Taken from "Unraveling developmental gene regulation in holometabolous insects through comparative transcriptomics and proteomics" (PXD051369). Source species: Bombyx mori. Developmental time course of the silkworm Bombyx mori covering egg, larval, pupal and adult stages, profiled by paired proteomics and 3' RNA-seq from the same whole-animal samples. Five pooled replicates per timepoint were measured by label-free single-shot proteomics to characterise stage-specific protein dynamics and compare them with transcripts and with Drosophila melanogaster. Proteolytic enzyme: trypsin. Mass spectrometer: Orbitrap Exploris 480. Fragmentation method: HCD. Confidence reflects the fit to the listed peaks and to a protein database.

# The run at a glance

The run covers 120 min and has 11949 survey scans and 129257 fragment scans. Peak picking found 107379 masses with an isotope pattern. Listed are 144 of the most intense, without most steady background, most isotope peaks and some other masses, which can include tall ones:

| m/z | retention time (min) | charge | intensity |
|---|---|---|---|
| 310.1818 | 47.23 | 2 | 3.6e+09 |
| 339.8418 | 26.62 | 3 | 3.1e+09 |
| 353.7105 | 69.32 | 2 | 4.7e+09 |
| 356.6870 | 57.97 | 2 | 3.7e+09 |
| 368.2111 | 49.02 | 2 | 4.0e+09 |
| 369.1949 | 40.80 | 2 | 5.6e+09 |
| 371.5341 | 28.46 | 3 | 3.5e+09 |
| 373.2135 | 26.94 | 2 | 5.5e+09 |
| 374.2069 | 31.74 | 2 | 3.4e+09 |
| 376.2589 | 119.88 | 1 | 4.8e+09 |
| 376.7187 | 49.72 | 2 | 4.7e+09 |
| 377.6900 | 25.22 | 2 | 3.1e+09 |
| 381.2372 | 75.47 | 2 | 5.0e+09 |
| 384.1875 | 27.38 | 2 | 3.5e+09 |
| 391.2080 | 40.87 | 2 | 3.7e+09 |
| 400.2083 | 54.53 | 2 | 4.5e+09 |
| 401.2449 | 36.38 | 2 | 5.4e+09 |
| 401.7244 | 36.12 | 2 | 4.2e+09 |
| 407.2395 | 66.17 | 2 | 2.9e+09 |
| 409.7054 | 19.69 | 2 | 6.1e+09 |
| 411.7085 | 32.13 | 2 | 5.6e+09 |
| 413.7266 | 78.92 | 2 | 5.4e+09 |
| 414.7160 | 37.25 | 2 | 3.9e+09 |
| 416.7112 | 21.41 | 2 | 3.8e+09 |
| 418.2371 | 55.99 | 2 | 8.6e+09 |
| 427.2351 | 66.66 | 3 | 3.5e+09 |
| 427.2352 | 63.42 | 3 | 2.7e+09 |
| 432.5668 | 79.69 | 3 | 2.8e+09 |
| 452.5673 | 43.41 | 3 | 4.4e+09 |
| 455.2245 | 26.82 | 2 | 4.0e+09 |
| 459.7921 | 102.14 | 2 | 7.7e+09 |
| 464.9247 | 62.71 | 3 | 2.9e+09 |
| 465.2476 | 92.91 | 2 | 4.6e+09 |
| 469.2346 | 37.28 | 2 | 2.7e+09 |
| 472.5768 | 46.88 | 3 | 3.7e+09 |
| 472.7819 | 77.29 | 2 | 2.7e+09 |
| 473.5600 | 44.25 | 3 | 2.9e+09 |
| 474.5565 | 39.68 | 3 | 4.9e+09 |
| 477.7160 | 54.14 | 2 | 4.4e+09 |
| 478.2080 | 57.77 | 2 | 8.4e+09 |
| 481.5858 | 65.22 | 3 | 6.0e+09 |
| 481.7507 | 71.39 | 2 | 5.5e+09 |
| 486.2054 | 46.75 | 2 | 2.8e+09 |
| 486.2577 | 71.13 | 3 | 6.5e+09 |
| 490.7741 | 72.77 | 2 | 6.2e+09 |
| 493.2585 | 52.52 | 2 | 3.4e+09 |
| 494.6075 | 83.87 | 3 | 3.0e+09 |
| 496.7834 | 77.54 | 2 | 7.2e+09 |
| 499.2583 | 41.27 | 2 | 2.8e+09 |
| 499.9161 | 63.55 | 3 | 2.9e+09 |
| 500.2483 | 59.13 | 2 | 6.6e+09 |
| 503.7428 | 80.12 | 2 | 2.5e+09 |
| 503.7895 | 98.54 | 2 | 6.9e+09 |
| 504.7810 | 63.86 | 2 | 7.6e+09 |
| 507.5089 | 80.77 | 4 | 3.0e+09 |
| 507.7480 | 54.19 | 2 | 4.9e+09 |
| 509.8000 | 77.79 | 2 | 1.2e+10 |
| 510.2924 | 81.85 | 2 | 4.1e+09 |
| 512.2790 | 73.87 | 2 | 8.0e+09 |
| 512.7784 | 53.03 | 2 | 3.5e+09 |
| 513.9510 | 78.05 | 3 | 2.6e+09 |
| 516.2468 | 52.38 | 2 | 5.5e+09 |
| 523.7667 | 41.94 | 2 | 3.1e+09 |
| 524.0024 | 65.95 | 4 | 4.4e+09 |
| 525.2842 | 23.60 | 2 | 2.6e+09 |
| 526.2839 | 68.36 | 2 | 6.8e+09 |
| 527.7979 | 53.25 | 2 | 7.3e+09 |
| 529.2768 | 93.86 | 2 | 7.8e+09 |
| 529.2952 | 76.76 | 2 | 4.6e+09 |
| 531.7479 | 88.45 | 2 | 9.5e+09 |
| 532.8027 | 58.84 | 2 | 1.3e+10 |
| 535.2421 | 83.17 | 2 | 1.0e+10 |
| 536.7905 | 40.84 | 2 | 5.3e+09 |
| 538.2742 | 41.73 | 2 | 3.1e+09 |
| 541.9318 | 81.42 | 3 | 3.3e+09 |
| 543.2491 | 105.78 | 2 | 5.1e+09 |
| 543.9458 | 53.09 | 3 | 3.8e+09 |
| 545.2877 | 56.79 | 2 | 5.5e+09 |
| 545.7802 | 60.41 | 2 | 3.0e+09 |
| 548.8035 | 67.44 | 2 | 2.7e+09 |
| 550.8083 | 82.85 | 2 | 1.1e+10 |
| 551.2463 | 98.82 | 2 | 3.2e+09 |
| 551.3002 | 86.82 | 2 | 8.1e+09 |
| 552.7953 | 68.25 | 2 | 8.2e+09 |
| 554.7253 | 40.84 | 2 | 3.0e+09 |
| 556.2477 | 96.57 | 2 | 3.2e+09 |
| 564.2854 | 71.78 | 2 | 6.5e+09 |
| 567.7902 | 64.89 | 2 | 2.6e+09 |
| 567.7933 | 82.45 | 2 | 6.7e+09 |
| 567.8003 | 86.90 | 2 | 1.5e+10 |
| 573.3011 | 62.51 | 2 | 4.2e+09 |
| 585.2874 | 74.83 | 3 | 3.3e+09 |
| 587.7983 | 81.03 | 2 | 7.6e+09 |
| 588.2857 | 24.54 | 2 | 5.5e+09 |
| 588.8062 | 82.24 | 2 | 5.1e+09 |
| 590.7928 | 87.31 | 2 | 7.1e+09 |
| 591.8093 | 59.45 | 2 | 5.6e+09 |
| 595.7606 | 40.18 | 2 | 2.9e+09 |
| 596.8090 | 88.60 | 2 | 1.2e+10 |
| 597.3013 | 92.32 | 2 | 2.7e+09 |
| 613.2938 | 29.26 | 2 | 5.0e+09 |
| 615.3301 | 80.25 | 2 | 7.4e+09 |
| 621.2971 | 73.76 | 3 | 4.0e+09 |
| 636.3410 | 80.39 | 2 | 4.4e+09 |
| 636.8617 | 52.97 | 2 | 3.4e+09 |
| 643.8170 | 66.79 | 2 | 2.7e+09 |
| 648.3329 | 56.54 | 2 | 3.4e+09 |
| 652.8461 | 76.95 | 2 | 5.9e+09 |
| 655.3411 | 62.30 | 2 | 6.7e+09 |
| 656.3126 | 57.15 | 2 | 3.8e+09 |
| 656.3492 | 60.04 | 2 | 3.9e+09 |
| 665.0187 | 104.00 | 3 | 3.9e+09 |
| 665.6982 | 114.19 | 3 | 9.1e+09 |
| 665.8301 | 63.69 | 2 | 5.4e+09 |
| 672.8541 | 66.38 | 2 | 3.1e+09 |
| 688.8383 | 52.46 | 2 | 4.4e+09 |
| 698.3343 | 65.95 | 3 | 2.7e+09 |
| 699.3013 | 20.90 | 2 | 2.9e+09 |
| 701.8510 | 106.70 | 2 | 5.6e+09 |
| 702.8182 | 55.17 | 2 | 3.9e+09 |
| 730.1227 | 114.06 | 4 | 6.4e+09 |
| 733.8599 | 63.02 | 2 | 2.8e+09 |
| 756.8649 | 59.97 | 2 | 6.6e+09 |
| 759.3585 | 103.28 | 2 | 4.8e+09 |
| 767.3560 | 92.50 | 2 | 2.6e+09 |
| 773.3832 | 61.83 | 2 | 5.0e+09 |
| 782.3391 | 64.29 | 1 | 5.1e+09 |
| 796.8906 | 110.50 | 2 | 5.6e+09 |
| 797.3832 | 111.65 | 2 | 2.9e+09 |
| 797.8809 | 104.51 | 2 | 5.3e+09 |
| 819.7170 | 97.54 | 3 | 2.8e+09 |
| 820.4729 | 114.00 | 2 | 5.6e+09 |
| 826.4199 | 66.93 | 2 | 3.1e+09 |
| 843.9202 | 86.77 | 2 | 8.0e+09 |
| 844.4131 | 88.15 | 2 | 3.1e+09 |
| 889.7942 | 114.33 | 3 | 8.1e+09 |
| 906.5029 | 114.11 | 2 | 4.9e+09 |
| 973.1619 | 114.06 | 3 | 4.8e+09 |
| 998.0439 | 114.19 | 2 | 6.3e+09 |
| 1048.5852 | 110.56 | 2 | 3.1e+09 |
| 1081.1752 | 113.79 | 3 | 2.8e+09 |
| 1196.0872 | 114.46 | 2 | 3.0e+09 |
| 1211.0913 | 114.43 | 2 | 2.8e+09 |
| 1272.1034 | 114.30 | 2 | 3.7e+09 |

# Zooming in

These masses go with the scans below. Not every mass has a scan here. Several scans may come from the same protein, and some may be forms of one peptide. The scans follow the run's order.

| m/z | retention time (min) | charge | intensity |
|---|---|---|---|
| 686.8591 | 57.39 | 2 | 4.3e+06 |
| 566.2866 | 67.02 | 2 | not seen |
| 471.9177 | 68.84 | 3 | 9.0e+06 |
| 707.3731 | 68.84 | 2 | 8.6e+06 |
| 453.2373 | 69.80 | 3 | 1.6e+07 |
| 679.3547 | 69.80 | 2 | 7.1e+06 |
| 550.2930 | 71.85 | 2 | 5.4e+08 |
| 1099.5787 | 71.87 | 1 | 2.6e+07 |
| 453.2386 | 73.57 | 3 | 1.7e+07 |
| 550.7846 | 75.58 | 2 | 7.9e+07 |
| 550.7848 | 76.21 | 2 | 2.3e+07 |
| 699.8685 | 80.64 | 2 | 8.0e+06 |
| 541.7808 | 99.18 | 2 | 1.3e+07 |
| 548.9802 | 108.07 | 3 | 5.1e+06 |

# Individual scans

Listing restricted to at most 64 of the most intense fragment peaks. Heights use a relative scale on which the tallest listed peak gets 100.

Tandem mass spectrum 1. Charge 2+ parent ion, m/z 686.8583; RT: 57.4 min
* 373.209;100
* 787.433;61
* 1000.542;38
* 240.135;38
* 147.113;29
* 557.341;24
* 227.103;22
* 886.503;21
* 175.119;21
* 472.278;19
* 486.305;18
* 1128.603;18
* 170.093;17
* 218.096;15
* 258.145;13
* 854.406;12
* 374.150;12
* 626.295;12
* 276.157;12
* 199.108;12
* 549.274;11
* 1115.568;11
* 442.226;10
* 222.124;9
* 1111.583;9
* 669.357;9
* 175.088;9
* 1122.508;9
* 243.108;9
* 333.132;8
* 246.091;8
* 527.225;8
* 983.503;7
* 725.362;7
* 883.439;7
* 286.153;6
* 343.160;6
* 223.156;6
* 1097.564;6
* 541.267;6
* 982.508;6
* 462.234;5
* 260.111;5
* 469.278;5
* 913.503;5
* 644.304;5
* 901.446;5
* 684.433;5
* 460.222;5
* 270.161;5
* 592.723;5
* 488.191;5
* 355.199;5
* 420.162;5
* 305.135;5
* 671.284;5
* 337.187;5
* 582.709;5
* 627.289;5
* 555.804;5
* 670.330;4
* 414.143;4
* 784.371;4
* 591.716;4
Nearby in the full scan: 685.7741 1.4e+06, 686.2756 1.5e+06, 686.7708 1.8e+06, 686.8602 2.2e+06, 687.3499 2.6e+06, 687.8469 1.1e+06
Labelled peaks:
  147.113 y1+ +K
  276.157 y2+ +E
  373.209 y3+ +P
  472.278 y4+ +V
  684.433 y6+ +LV
  913.503 y8+ +ND
  1115.568 y9+ +W[Oxidation]
  258.145 b2+ +EK
  460.222 b3+ +W[Oxidation]
  901.446 b7+
  1097.564 b9+ +VP
  355.199 y3-H2O+
  240.135 b2-H2O+
  671.284 b5-H2O+
  784.371 b6-H2O+
  883.439 b7-H2O+
  442.226 b7-H2O++
  982.508 b8-H2O+
  343.160 int NDL
First choice: EKW[Oxidation]NDLVVPEK, probability 0.90
Source protein: Apolipophorin protein (I, G1UIS8)

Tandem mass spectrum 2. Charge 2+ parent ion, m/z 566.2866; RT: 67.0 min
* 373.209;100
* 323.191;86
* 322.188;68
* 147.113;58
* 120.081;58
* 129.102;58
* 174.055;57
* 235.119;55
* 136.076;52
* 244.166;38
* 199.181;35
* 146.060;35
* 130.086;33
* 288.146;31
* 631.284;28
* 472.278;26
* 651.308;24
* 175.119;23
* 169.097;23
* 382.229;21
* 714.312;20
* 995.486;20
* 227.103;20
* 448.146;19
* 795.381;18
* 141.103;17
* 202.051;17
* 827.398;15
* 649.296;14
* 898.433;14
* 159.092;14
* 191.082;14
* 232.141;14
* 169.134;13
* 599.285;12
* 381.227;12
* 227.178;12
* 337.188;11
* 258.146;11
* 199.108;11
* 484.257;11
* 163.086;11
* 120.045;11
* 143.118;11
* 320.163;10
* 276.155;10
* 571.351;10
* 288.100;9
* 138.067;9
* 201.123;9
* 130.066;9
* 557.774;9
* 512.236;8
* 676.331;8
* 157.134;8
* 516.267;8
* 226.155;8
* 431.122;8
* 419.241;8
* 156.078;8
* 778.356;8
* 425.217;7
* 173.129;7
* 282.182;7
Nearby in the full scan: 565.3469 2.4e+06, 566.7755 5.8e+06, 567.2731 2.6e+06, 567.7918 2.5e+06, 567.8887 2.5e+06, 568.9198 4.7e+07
Compared with scan 1, this peptide measures about 241.14 Da lighter. Shared peaks include scan 1's y1+, y2+, y3+ and y4+.
Labelled peaks:
  147.113 y1+ +K
  276.155 y2+ +E
  373.209 y3+ +P
  472.278 y4+ +V
  571.351 y5+ +V
  448.146 b3+ +W[Dioxidation]ND
  129.102 y1-H2O+
  130.086 y1-NH3+
  258.146 y2-H2O+
  431.122 b3-NH3+
  191.082 a1+
  557.774 prec-NH3++
  159.092 immonium W
First choice: W[Dioxidation]NDLVVPEK, probability 0.90
Source protein: Apolipophorin protein (I, G1UIS8)

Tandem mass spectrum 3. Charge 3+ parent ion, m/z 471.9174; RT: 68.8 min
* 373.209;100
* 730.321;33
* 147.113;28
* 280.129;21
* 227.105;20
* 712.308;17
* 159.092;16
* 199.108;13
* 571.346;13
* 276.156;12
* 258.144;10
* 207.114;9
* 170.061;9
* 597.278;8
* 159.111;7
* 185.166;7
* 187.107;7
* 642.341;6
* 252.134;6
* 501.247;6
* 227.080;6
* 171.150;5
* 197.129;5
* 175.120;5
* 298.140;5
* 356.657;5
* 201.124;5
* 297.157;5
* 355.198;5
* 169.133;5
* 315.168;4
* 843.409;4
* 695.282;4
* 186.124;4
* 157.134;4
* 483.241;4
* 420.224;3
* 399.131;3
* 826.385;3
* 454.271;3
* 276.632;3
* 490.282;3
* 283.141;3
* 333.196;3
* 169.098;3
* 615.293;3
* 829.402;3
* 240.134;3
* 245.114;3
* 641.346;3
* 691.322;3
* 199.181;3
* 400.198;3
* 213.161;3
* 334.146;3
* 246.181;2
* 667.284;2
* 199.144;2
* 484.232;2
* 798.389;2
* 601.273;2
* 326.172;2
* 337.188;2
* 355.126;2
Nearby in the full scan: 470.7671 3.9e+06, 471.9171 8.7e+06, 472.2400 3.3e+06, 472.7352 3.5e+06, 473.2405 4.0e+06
Compared with scan 1, this peptide measures about 41.03 Da heavier. Shared peaks include scan 1's y1+, y2+ and y3+. Moved by the same mass: scan 1's b3+ to 501.247.
Labelled peaks:
  147.113 y1+ +K
  276.156 y2+ +E
  373.209 y3+ +P
  187.107 y3++
  571.346 y5+ +VV
  315.168 b2+ +[Carbamidomethyl]-EK
  501.247 b3+ +W
  615.293 b4+ +N
  730.321 b5+ +D
  843.409 b6+ +L
  258.144 y2-H2O+
  355.198 y3-H2O+
  454.271 y4-H2O+
  297.157 b2-H2O+
  298.140 b2-NH3+
  483.241 b3-H2O+
  597.278 b4-H2O+
  712.308 b5-H2O+
  356.657 b5-H2O++
  169.133 int VP-CO
  171.150 int VV-CO
  185.166 int LV-CO
  197.129 int VP
  199.108 int PE-CO
  199.144 int VV
  213.161 int LV
  227.105 int PE
  326.172 int VPE
  159.092 immonium W
First choice: [Carbamidomethyl]-EKWNDLVVPEK, probability 0.50; else EK[Carbamidomethyl]WNDLVVPEK, probability 0.20; else anything else, probability 0.30
These differ only in where the modification sits.
Source protein: Apolipophorin protein (I, G1UIS8), if the peptide is right

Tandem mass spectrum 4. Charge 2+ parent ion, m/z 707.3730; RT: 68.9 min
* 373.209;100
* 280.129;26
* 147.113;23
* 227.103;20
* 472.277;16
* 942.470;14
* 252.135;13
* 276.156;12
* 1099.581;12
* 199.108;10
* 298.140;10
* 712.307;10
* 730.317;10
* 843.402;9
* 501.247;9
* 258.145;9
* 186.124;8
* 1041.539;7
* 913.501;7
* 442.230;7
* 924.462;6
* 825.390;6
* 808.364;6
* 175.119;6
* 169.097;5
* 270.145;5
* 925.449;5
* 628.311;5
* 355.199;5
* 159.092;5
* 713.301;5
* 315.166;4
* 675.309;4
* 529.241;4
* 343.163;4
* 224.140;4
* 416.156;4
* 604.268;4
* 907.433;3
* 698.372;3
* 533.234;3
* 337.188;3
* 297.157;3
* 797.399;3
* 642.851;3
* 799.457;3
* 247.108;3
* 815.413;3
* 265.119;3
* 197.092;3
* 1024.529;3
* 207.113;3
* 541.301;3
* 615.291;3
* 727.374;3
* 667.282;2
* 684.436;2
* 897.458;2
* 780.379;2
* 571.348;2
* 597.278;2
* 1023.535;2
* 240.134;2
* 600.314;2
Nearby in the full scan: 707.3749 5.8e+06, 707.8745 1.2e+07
Compared with scan 1, the neutral mass is about 41.03 Da heavier. The peaks in common include that scan's y1+, y2+, y3+, y4+, y6+ and y8+. Moved by the same mass: that scan's b3+ to 501.247, b7+ to 942.470.
Labelled peaks:
  147.113 y1+ +K
  276.156 y2+ +E
  373.209 y3+ +P
  472.277 y4+ +V
  571.348 y5+ +V
  684.436 y6+ +L
  799.457 y7+ +D
  913.501 y8+ +N
  1099.581 y9+ +W
  642.851 y10++ +K[Carbamidomethyl]
  315.166 b2+ +EK[Carbamidomethyl]
  501.247 b3+ +W
  615.291 b4+ +N
  730.317 b5+ +D
  843.402 b6+ +L
  942.470 b7+ +V
  1041.539 b8+ +V
  258.145 y2-H2O+
  355.199 y3-H2O+
  297.157 b2-H2O+
  298.140 b2-NH3+
  597.278 b4-H2O+
  712.307 b5-H2O+
  825.390 b6-H2O+
  924.462 b7-H2O+
  925.449 b7-NH3+
  1023.535 b8-H2O+
  698.372 prec-H2O++
  199.108 int PE-CO
  227.103 int PE
  343.163 int NDL
  416.156 int WND
  442.230 int NDLV
  529.241 int WNDL
  159.092 immonium W
  1024.529 b8-H2O+ iso1
First choice: EK[Carbamidomethyl]WNDLVVPEK, probability 0.70; else anything else, probability 0.30
Source protein: Apolipophorin protein (I, G1UIS8), if the peptide is right

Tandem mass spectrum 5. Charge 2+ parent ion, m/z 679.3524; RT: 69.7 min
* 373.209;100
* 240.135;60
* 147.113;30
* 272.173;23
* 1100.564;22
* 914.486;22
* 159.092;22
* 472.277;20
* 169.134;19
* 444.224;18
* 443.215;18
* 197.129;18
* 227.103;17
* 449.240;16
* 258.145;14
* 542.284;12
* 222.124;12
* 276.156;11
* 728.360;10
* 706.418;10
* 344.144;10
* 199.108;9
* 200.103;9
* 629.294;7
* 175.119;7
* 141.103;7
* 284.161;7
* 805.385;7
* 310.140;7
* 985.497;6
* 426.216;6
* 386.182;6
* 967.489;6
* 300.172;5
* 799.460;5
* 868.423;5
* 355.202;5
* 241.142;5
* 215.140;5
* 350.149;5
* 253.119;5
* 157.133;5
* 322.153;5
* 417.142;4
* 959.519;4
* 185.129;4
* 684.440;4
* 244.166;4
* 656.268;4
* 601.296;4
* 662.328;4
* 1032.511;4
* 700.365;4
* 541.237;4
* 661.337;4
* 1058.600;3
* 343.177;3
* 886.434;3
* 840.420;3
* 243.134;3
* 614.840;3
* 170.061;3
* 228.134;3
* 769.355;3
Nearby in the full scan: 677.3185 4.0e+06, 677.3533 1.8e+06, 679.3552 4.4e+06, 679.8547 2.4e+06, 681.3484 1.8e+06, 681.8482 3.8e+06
Relative to scan 1, the neutral mass is about 15.01 Da lighter. The peaks in common include that scan's b2+, y1+, y2+, y3+, y4+ and y6+. Moved by the same mass: that scan's b7+ to 886.434, y9+ to 1100.564.
Labelled peaks:
  147.113 y1+ +K
  276.156 y2+ +E
  373.209 y3+ +P
  472.277 y4+ +V
  684.440 y6+ +LV
  799.460 y7+ +D
  914.486 y8+ +N[Deamidated]
  1100.564 y9+ +W
  614.840 y10++ +K
  258.145 b2+ +EK
  444.224 b3+ +W
  886.434 b7+
  985.497 b8+ +V
  355.202 y3-H2O+
  240.135 b2-H2O+
  426.216 b3-H2O+
  541.237 b4-H2O+
  656.268 b5-H2O+
  769.355 b6-H2O+
  868.423 b7-H2O+
  967.489 b8-H2O+
  169.134 int VP-CO
  197.129 int VP
  199.108 int PE-CO
  227.103 int PE
  344.144 int N[Deamidated]DL
  417.142 int WN[Deamidated]D
  443.215 int N[Deamidated]DLV
  159.092 immonium W
First choice: EKWN[Deamidated]DLVVPEK, probability 0.99
Source protein: Apolipophorin protein (I, G1UIS8)

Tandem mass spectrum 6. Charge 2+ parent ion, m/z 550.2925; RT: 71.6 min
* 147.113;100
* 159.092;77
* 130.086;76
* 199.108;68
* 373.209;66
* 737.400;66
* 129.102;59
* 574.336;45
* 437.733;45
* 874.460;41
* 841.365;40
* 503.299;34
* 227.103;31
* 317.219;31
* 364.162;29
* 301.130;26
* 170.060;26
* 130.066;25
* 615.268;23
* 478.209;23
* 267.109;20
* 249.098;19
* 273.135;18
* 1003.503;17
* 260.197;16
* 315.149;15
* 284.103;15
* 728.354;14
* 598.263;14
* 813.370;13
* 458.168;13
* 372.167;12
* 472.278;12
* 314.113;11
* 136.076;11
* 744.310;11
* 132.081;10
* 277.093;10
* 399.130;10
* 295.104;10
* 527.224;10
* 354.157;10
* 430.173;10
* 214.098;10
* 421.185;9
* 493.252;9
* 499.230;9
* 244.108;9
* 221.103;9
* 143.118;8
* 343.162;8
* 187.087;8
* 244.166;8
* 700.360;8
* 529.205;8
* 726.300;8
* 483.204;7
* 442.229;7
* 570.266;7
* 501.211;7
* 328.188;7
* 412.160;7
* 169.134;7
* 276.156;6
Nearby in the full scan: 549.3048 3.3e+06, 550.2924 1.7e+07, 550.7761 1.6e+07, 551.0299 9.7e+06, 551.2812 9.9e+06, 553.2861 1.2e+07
Compared with scan 2, the neutral mass is about 31.99 Da lighter. Shared peaks include scan 2's y1+, y2+, y3+ and y4+.
Labelled peaks:
  147.113 y1+ +K
  276.156 y2+ +E
  373.209 y3+ +P
  472.278 y4+ +V
  301.130 b2+ +WN
  129.102 y1-H2O+
  130.086 y1-NH3+
  284.103 b2-NH3+
  399.130 b3-NH3+
  273.135 a2+
  328.188 int DLV
  343.162 int NDL
  442.229 int NDLV
  159.092 immonium W
First choice: WNDLVVPEK, probability 0.99
Source protein: Apolipophorin protein (I, G1UIS8)

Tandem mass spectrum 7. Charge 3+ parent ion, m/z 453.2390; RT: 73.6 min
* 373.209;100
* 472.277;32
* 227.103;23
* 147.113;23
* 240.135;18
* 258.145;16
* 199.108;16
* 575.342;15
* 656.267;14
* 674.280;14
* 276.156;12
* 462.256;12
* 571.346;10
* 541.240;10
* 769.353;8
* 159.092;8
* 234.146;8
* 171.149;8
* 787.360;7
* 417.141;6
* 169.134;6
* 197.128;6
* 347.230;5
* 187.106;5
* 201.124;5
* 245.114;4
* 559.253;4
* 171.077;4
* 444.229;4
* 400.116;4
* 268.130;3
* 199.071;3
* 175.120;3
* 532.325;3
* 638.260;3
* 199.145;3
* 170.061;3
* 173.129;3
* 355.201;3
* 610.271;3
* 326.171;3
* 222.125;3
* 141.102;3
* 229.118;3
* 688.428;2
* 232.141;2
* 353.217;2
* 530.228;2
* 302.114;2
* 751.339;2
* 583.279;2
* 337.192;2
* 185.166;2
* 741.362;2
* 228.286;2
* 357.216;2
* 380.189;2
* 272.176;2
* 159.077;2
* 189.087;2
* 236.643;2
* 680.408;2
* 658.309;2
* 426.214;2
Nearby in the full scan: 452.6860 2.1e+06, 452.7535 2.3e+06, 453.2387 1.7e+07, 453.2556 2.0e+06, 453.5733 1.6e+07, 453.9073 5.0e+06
The same neutral mass as scan 5, in a different charge state, but 4 min later. The peaks in common include scan 5's b2+, b3+, y1+, y2+, y3+ and y4+.
Labelled peaks:
  147.113 y1+ +K
  276.156 y2+ +E
  373.209 y3+ +P
  187.106 y3++
  472.277 y4+ +V
  236.643 y4++
  571.346 y5+ +V
  258.145 b2+ +EK
  444.229 b3+ +W
  559.253 b4+ +N[Deamidated]
  674.280 b5+ +D
  787.360 b6+ +L
  355.201 y3-H2O+
  240.135 b2-H2O+
  426.214 b3-H2O+
  541.240 b4-H2O+
  656.267 b5-H2O+
  769.353 b6-H2O+
  169.134 int VP-CO
  171.149 int VV-CO
  197.128 int VP
  199.108 int PE-CO
  199.145 int VV
  201.124 int DL-CO
  227.103 int PE
  229.118 int DL
  302.114 int WN[Deamidated]
  326.171 int VPE
  417.141 int WN[Deamidated]D
  530.228 int WN[Deamidated]DL
  159.092 immonium W
First choice: EKWN[Deamidated]DLVVPEK, probability 0.99
Source protein: Apolipophorin protein (I, G1UIS8)

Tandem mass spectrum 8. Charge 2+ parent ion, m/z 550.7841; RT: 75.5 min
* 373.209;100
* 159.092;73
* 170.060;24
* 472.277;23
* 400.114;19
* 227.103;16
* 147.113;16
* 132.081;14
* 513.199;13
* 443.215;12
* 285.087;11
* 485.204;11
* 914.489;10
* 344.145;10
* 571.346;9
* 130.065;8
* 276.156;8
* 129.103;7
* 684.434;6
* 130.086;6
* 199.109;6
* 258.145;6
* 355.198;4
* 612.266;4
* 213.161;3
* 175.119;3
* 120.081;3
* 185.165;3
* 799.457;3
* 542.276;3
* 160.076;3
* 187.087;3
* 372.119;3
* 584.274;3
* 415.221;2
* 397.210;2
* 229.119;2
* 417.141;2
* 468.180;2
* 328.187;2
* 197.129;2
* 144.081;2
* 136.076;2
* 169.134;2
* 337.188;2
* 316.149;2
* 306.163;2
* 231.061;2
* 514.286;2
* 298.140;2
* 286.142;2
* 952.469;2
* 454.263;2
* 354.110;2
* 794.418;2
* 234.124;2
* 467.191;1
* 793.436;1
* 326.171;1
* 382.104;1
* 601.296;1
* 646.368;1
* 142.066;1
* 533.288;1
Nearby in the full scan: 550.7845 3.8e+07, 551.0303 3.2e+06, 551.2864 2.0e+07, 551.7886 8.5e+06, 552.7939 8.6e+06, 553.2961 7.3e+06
Compared with scan 6, the neutral mass is about 0.98 Da heavier. Recurring here: that scan's y1+, y2+, y3+ and y4+.
Labelled peaks:
  147.113 y1+ +K
  276.156 y2+ +E
  373.209 y3+ +P
  472.277 y4+ +V
  571.346 y5+ +V
  684.434 y6+ +L
  799.457 y7+ +D
  914.489 y8+ +N[Deamidated]
  417.141 b3+ +WN[Deamidated]D
  129.103 y1-H2O+
  130.086 y1-NH3+
  258.145 y2-H2O+
  355.198 y3-H2O+
  454.263 y4-H2O+
  285.087 b2-NH3+
  400.114 b3-NH3+
  513.199 b4-NH3+
  612.266 b5-NH3+
  542.276 prec-NH3++
  169.134 int VP-CO
  185.165 int LV-CO
  197.129 int VP
  199.109 int PE-CO
  213.161 int LV
  227.103 int PE
  229.119 int DL
  231.061 int N[Deamidated]D
  326.171 int VPE
  328.187 int DLV
  344.145 int N[Deamidated]DL
  443.215 int N[Deamidated]DLV
  159.092 immonium W
First choice: WN[Deamidated]DLVVPEK, probability 0.99
Source protein: Apolipophorin protein (I, G1UIS8)

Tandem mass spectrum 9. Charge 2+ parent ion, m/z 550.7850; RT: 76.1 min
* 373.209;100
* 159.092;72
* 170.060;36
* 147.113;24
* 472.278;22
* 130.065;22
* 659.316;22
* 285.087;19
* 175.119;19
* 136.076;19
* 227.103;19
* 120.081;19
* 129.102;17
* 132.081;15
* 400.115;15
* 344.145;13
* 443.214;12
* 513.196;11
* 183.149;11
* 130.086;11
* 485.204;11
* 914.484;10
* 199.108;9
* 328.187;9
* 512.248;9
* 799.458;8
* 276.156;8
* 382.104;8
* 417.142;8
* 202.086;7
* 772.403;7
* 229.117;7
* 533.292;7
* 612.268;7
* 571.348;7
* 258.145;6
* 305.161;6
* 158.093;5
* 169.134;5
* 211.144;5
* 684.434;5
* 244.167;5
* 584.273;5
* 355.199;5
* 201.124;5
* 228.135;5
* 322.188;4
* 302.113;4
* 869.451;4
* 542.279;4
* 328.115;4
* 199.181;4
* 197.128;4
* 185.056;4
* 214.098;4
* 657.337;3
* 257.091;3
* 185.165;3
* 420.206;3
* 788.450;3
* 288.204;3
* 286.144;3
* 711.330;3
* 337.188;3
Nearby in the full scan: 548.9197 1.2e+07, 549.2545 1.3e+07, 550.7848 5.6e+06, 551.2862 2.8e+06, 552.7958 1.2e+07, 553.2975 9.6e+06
The same precursor as scan 8. Recurring here: scan 8's y1+, y2+, y3+, y4+, y5+, y6+, y7+ and y8+.
Labelled peaks:
  147.113 y1+ +K
  276.156 y2+ +E
  373.209 y3+ +P
  472.278 y4+ +V
  571.348 y5+ +V
  684.434 y6+ +L
  799.458 y7+ +D
  914.484 y8+ +N[Deamidated]
  302.113 b2+ +WN[Deamidated]
  417.142 b3+ +D
  129.102 y1-H2O+
  130.086 y1-NH3+
  258.145 y2-H2O+
  355.199 y3-H2O+
  285.087 b2-NH3+
  400.115 b3-NH3+
  513.196 b4-NH3+
  612.268 b5-NH3+
  711.330 b6-NH3+
  542.279 prec-NH3++
  169.134 int VP-CO
  197.128 int VP
  199.108 int PE-CO
  201.124 int DL-CO
  227.103 int PE
  229.117 int DL
  328.187 int DLV
  344.145 int N[Deamidated]DL
  443.214 int N[Deamidated]DLV
  159.092 immonium W
First choice: WN[Deamidated]DLVVPEK, probability 0.99
Source protein: Apolipophorin protein (I, G1UIS8)

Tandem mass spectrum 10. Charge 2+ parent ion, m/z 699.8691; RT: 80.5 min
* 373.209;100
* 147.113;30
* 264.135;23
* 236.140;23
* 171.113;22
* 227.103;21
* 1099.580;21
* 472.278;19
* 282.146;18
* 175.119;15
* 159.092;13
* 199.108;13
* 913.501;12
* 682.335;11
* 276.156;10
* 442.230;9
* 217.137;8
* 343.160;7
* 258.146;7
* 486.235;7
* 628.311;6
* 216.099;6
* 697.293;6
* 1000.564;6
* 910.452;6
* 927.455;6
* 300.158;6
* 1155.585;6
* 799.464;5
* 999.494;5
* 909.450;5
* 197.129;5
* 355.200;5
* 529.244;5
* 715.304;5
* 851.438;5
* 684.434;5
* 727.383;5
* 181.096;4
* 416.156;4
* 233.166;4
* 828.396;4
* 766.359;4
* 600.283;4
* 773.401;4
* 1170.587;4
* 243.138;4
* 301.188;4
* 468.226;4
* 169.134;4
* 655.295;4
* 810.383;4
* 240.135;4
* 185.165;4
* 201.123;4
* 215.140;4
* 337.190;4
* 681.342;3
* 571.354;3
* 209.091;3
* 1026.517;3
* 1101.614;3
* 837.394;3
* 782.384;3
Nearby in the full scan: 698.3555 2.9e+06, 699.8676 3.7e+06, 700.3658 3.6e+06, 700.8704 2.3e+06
Relative to scan 1, this peptide measures about 26.02 Da heavier. Recurring here: scan 1's y1+, y2+, y3+, y4+, y6+ and y8+. Moved by the same mass: scan 1's b3+ to 486.235, b7+ to 927.455.
Labelled peaks:
  147.113 y1+ +K
  276.156 y2+ +E
  373.209 y3+ +P
  472.278 y4+ +V
  571.354 y5+ +V
  684.434 y6+ +L
  799.464 y7+ +D
  913.501 y8+ +N
  1099.580 y9+ +W
  300.158 b2+ +[Acetyl]-EK
  486.235 b3+ +W
  600.283 b4+ +N
  715.304 b5+ +D
  828.396 b6+ +L
  927.455 b7+ +V
  1026.517 b8+ +V
  258.146 y2-H2O+
  355.200 y3-H2O+
  282.146 b2-H2O+
  468.226 b3-H2O+
  697.293 b5-H2O+
  810.383 b6-H2O+
  909.450 b7-H2O+
  169.134 int VP-CO
  197.129 int VP
  199.108 int PE-CO
  209.091 int PE-H2O
  227.103 int PE
  343.160 int NDL
  416.156 int WND
  442.230 int NDLV
  529.244 int WNDL
  159.092 immonium W
  910.452 b7-H2O+ iso1
First choice: [Acetyl]-EKWNDLVVPEK, probability 0.85; else anything else, probability 0.15
Source protein: Apolipophorin protein (I, G1UIS8)

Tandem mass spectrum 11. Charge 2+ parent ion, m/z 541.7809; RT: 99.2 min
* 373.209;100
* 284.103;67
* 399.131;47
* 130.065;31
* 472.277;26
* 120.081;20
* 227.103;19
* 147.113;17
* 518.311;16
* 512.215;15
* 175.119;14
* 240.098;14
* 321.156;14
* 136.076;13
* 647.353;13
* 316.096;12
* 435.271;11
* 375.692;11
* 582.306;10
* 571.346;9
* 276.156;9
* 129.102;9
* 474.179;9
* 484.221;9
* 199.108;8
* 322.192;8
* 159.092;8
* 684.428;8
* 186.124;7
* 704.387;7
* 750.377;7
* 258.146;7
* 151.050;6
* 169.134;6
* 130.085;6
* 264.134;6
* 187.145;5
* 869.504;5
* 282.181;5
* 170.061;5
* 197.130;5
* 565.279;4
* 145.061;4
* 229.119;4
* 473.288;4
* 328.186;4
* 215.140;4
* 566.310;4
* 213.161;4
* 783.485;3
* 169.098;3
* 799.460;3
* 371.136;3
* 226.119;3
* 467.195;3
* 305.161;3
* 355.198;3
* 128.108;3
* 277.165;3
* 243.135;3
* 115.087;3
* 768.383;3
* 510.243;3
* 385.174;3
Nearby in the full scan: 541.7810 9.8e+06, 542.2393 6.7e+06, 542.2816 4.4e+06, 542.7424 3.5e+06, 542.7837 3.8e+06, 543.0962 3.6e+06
Compared with scan 6, the neutral mass is about 17.02 Da lighter. The peaks in common include that scan's y1+, y2+, y3+ and y4+. Shifted by that mass: scan 6's b2+ to 284.103.
Labelled peaks:
  147.113 y1+ +K
  276.156 y2+ +E
  373.209 y3+ +P
  472.277 y4+ +V
  571.346 y5+ +V
  684.428 y6+ +L
  799.460 y7+ +D
  284.103 b2+ +WN[Ammonia-loss]
  399.131 b3+ +D
  512.215 b4+ +L
  129.102 y1-H2O+
  130.085 y1-NH3+
  258.146 y2-H2O+
  355.198 y3-H2O+
  371.136 a3+
  484.221 a4+
  169.134 int VP-CO
  197.130 int VP
  199.108 int PE-CO
  213.161 int LV
  227.103 int PE
  229.119 int DL
  328.186 int DLV
  159.092 immonium W
First choice: WN[Ammonia-loss]DLVVPEK, probability 0.75; else anything else, probability 0.25
Source protein: Apolipophorin protein (I, G1UIS8), if the peptide is right

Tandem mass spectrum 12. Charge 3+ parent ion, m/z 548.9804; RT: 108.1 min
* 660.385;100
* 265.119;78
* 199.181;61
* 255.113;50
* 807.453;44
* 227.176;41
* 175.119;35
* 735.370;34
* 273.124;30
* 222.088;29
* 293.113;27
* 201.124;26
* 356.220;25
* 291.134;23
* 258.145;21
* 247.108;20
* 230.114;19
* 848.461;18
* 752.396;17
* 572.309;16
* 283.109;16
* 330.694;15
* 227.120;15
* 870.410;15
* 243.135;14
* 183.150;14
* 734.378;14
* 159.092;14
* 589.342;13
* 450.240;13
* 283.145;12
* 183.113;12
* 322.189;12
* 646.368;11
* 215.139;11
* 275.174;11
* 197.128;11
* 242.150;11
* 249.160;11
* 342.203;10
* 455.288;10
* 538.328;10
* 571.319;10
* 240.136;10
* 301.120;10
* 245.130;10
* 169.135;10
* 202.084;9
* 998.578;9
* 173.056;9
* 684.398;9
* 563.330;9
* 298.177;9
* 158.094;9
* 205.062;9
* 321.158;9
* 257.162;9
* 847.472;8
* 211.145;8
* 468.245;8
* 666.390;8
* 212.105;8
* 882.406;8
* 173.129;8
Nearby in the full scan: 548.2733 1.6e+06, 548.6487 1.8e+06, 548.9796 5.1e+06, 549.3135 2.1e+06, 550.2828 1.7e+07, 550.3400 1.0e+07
Labelled peaks: nothing assigned
First choice: none found

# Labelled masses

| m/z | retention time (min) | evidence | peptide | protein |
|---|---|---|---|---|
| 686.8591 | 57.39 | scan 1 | EKW[Oxidation]NDLVVPEK | I |
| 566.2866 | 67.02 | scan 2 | W[Dioxidation]NDLVVPEK | I |
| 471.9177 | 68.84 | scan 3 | [Carbamidomethyl]-EKWNDLVVPEK (uncertain) | I, if the peptide is right |
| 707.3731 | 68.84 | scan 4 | EK[Carbamidomethyl]WNDLVVPEK (uncertain) | I, if the peptide is right |
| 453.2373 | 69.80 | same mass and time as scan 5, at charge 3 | EKWN[Deamidated]DLVVPEK | I |
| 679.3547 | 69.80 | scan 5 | EKWN[Deamidated]DLVVPEK | I |
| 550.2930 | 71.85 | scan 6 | WNDLVVPEK | I |
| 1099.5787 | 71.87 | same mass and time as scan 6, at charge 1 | WNDLVVPEK | I |
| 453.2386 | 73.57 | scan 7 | EKWN[Deamidated]DLVVPEK | I |
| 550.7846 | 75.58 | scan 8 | WN[Deamidated]DLVVPEK | I |
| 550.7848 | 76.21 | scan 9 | WN[Deamidated]DLVVPEK | I |
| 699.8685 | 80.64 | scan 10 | [Acetyl]-EKWNDLVVPEK | I |
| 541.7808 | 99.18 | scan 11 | WN[Ammonia-loss]DLVVPEK (uncertain) | I, if the peptide is right |
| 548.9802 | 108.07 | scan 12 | unknown | - |

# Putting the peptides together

- Scans 1, 2, 5, 6, 7, 8, 9 and 10: 2 peptides of Apolipophorin protein (I, G1UIS8). These scans cover residues 2595-2605 of its 3317 residues. Scans 3, 4 and 11 may belong here too.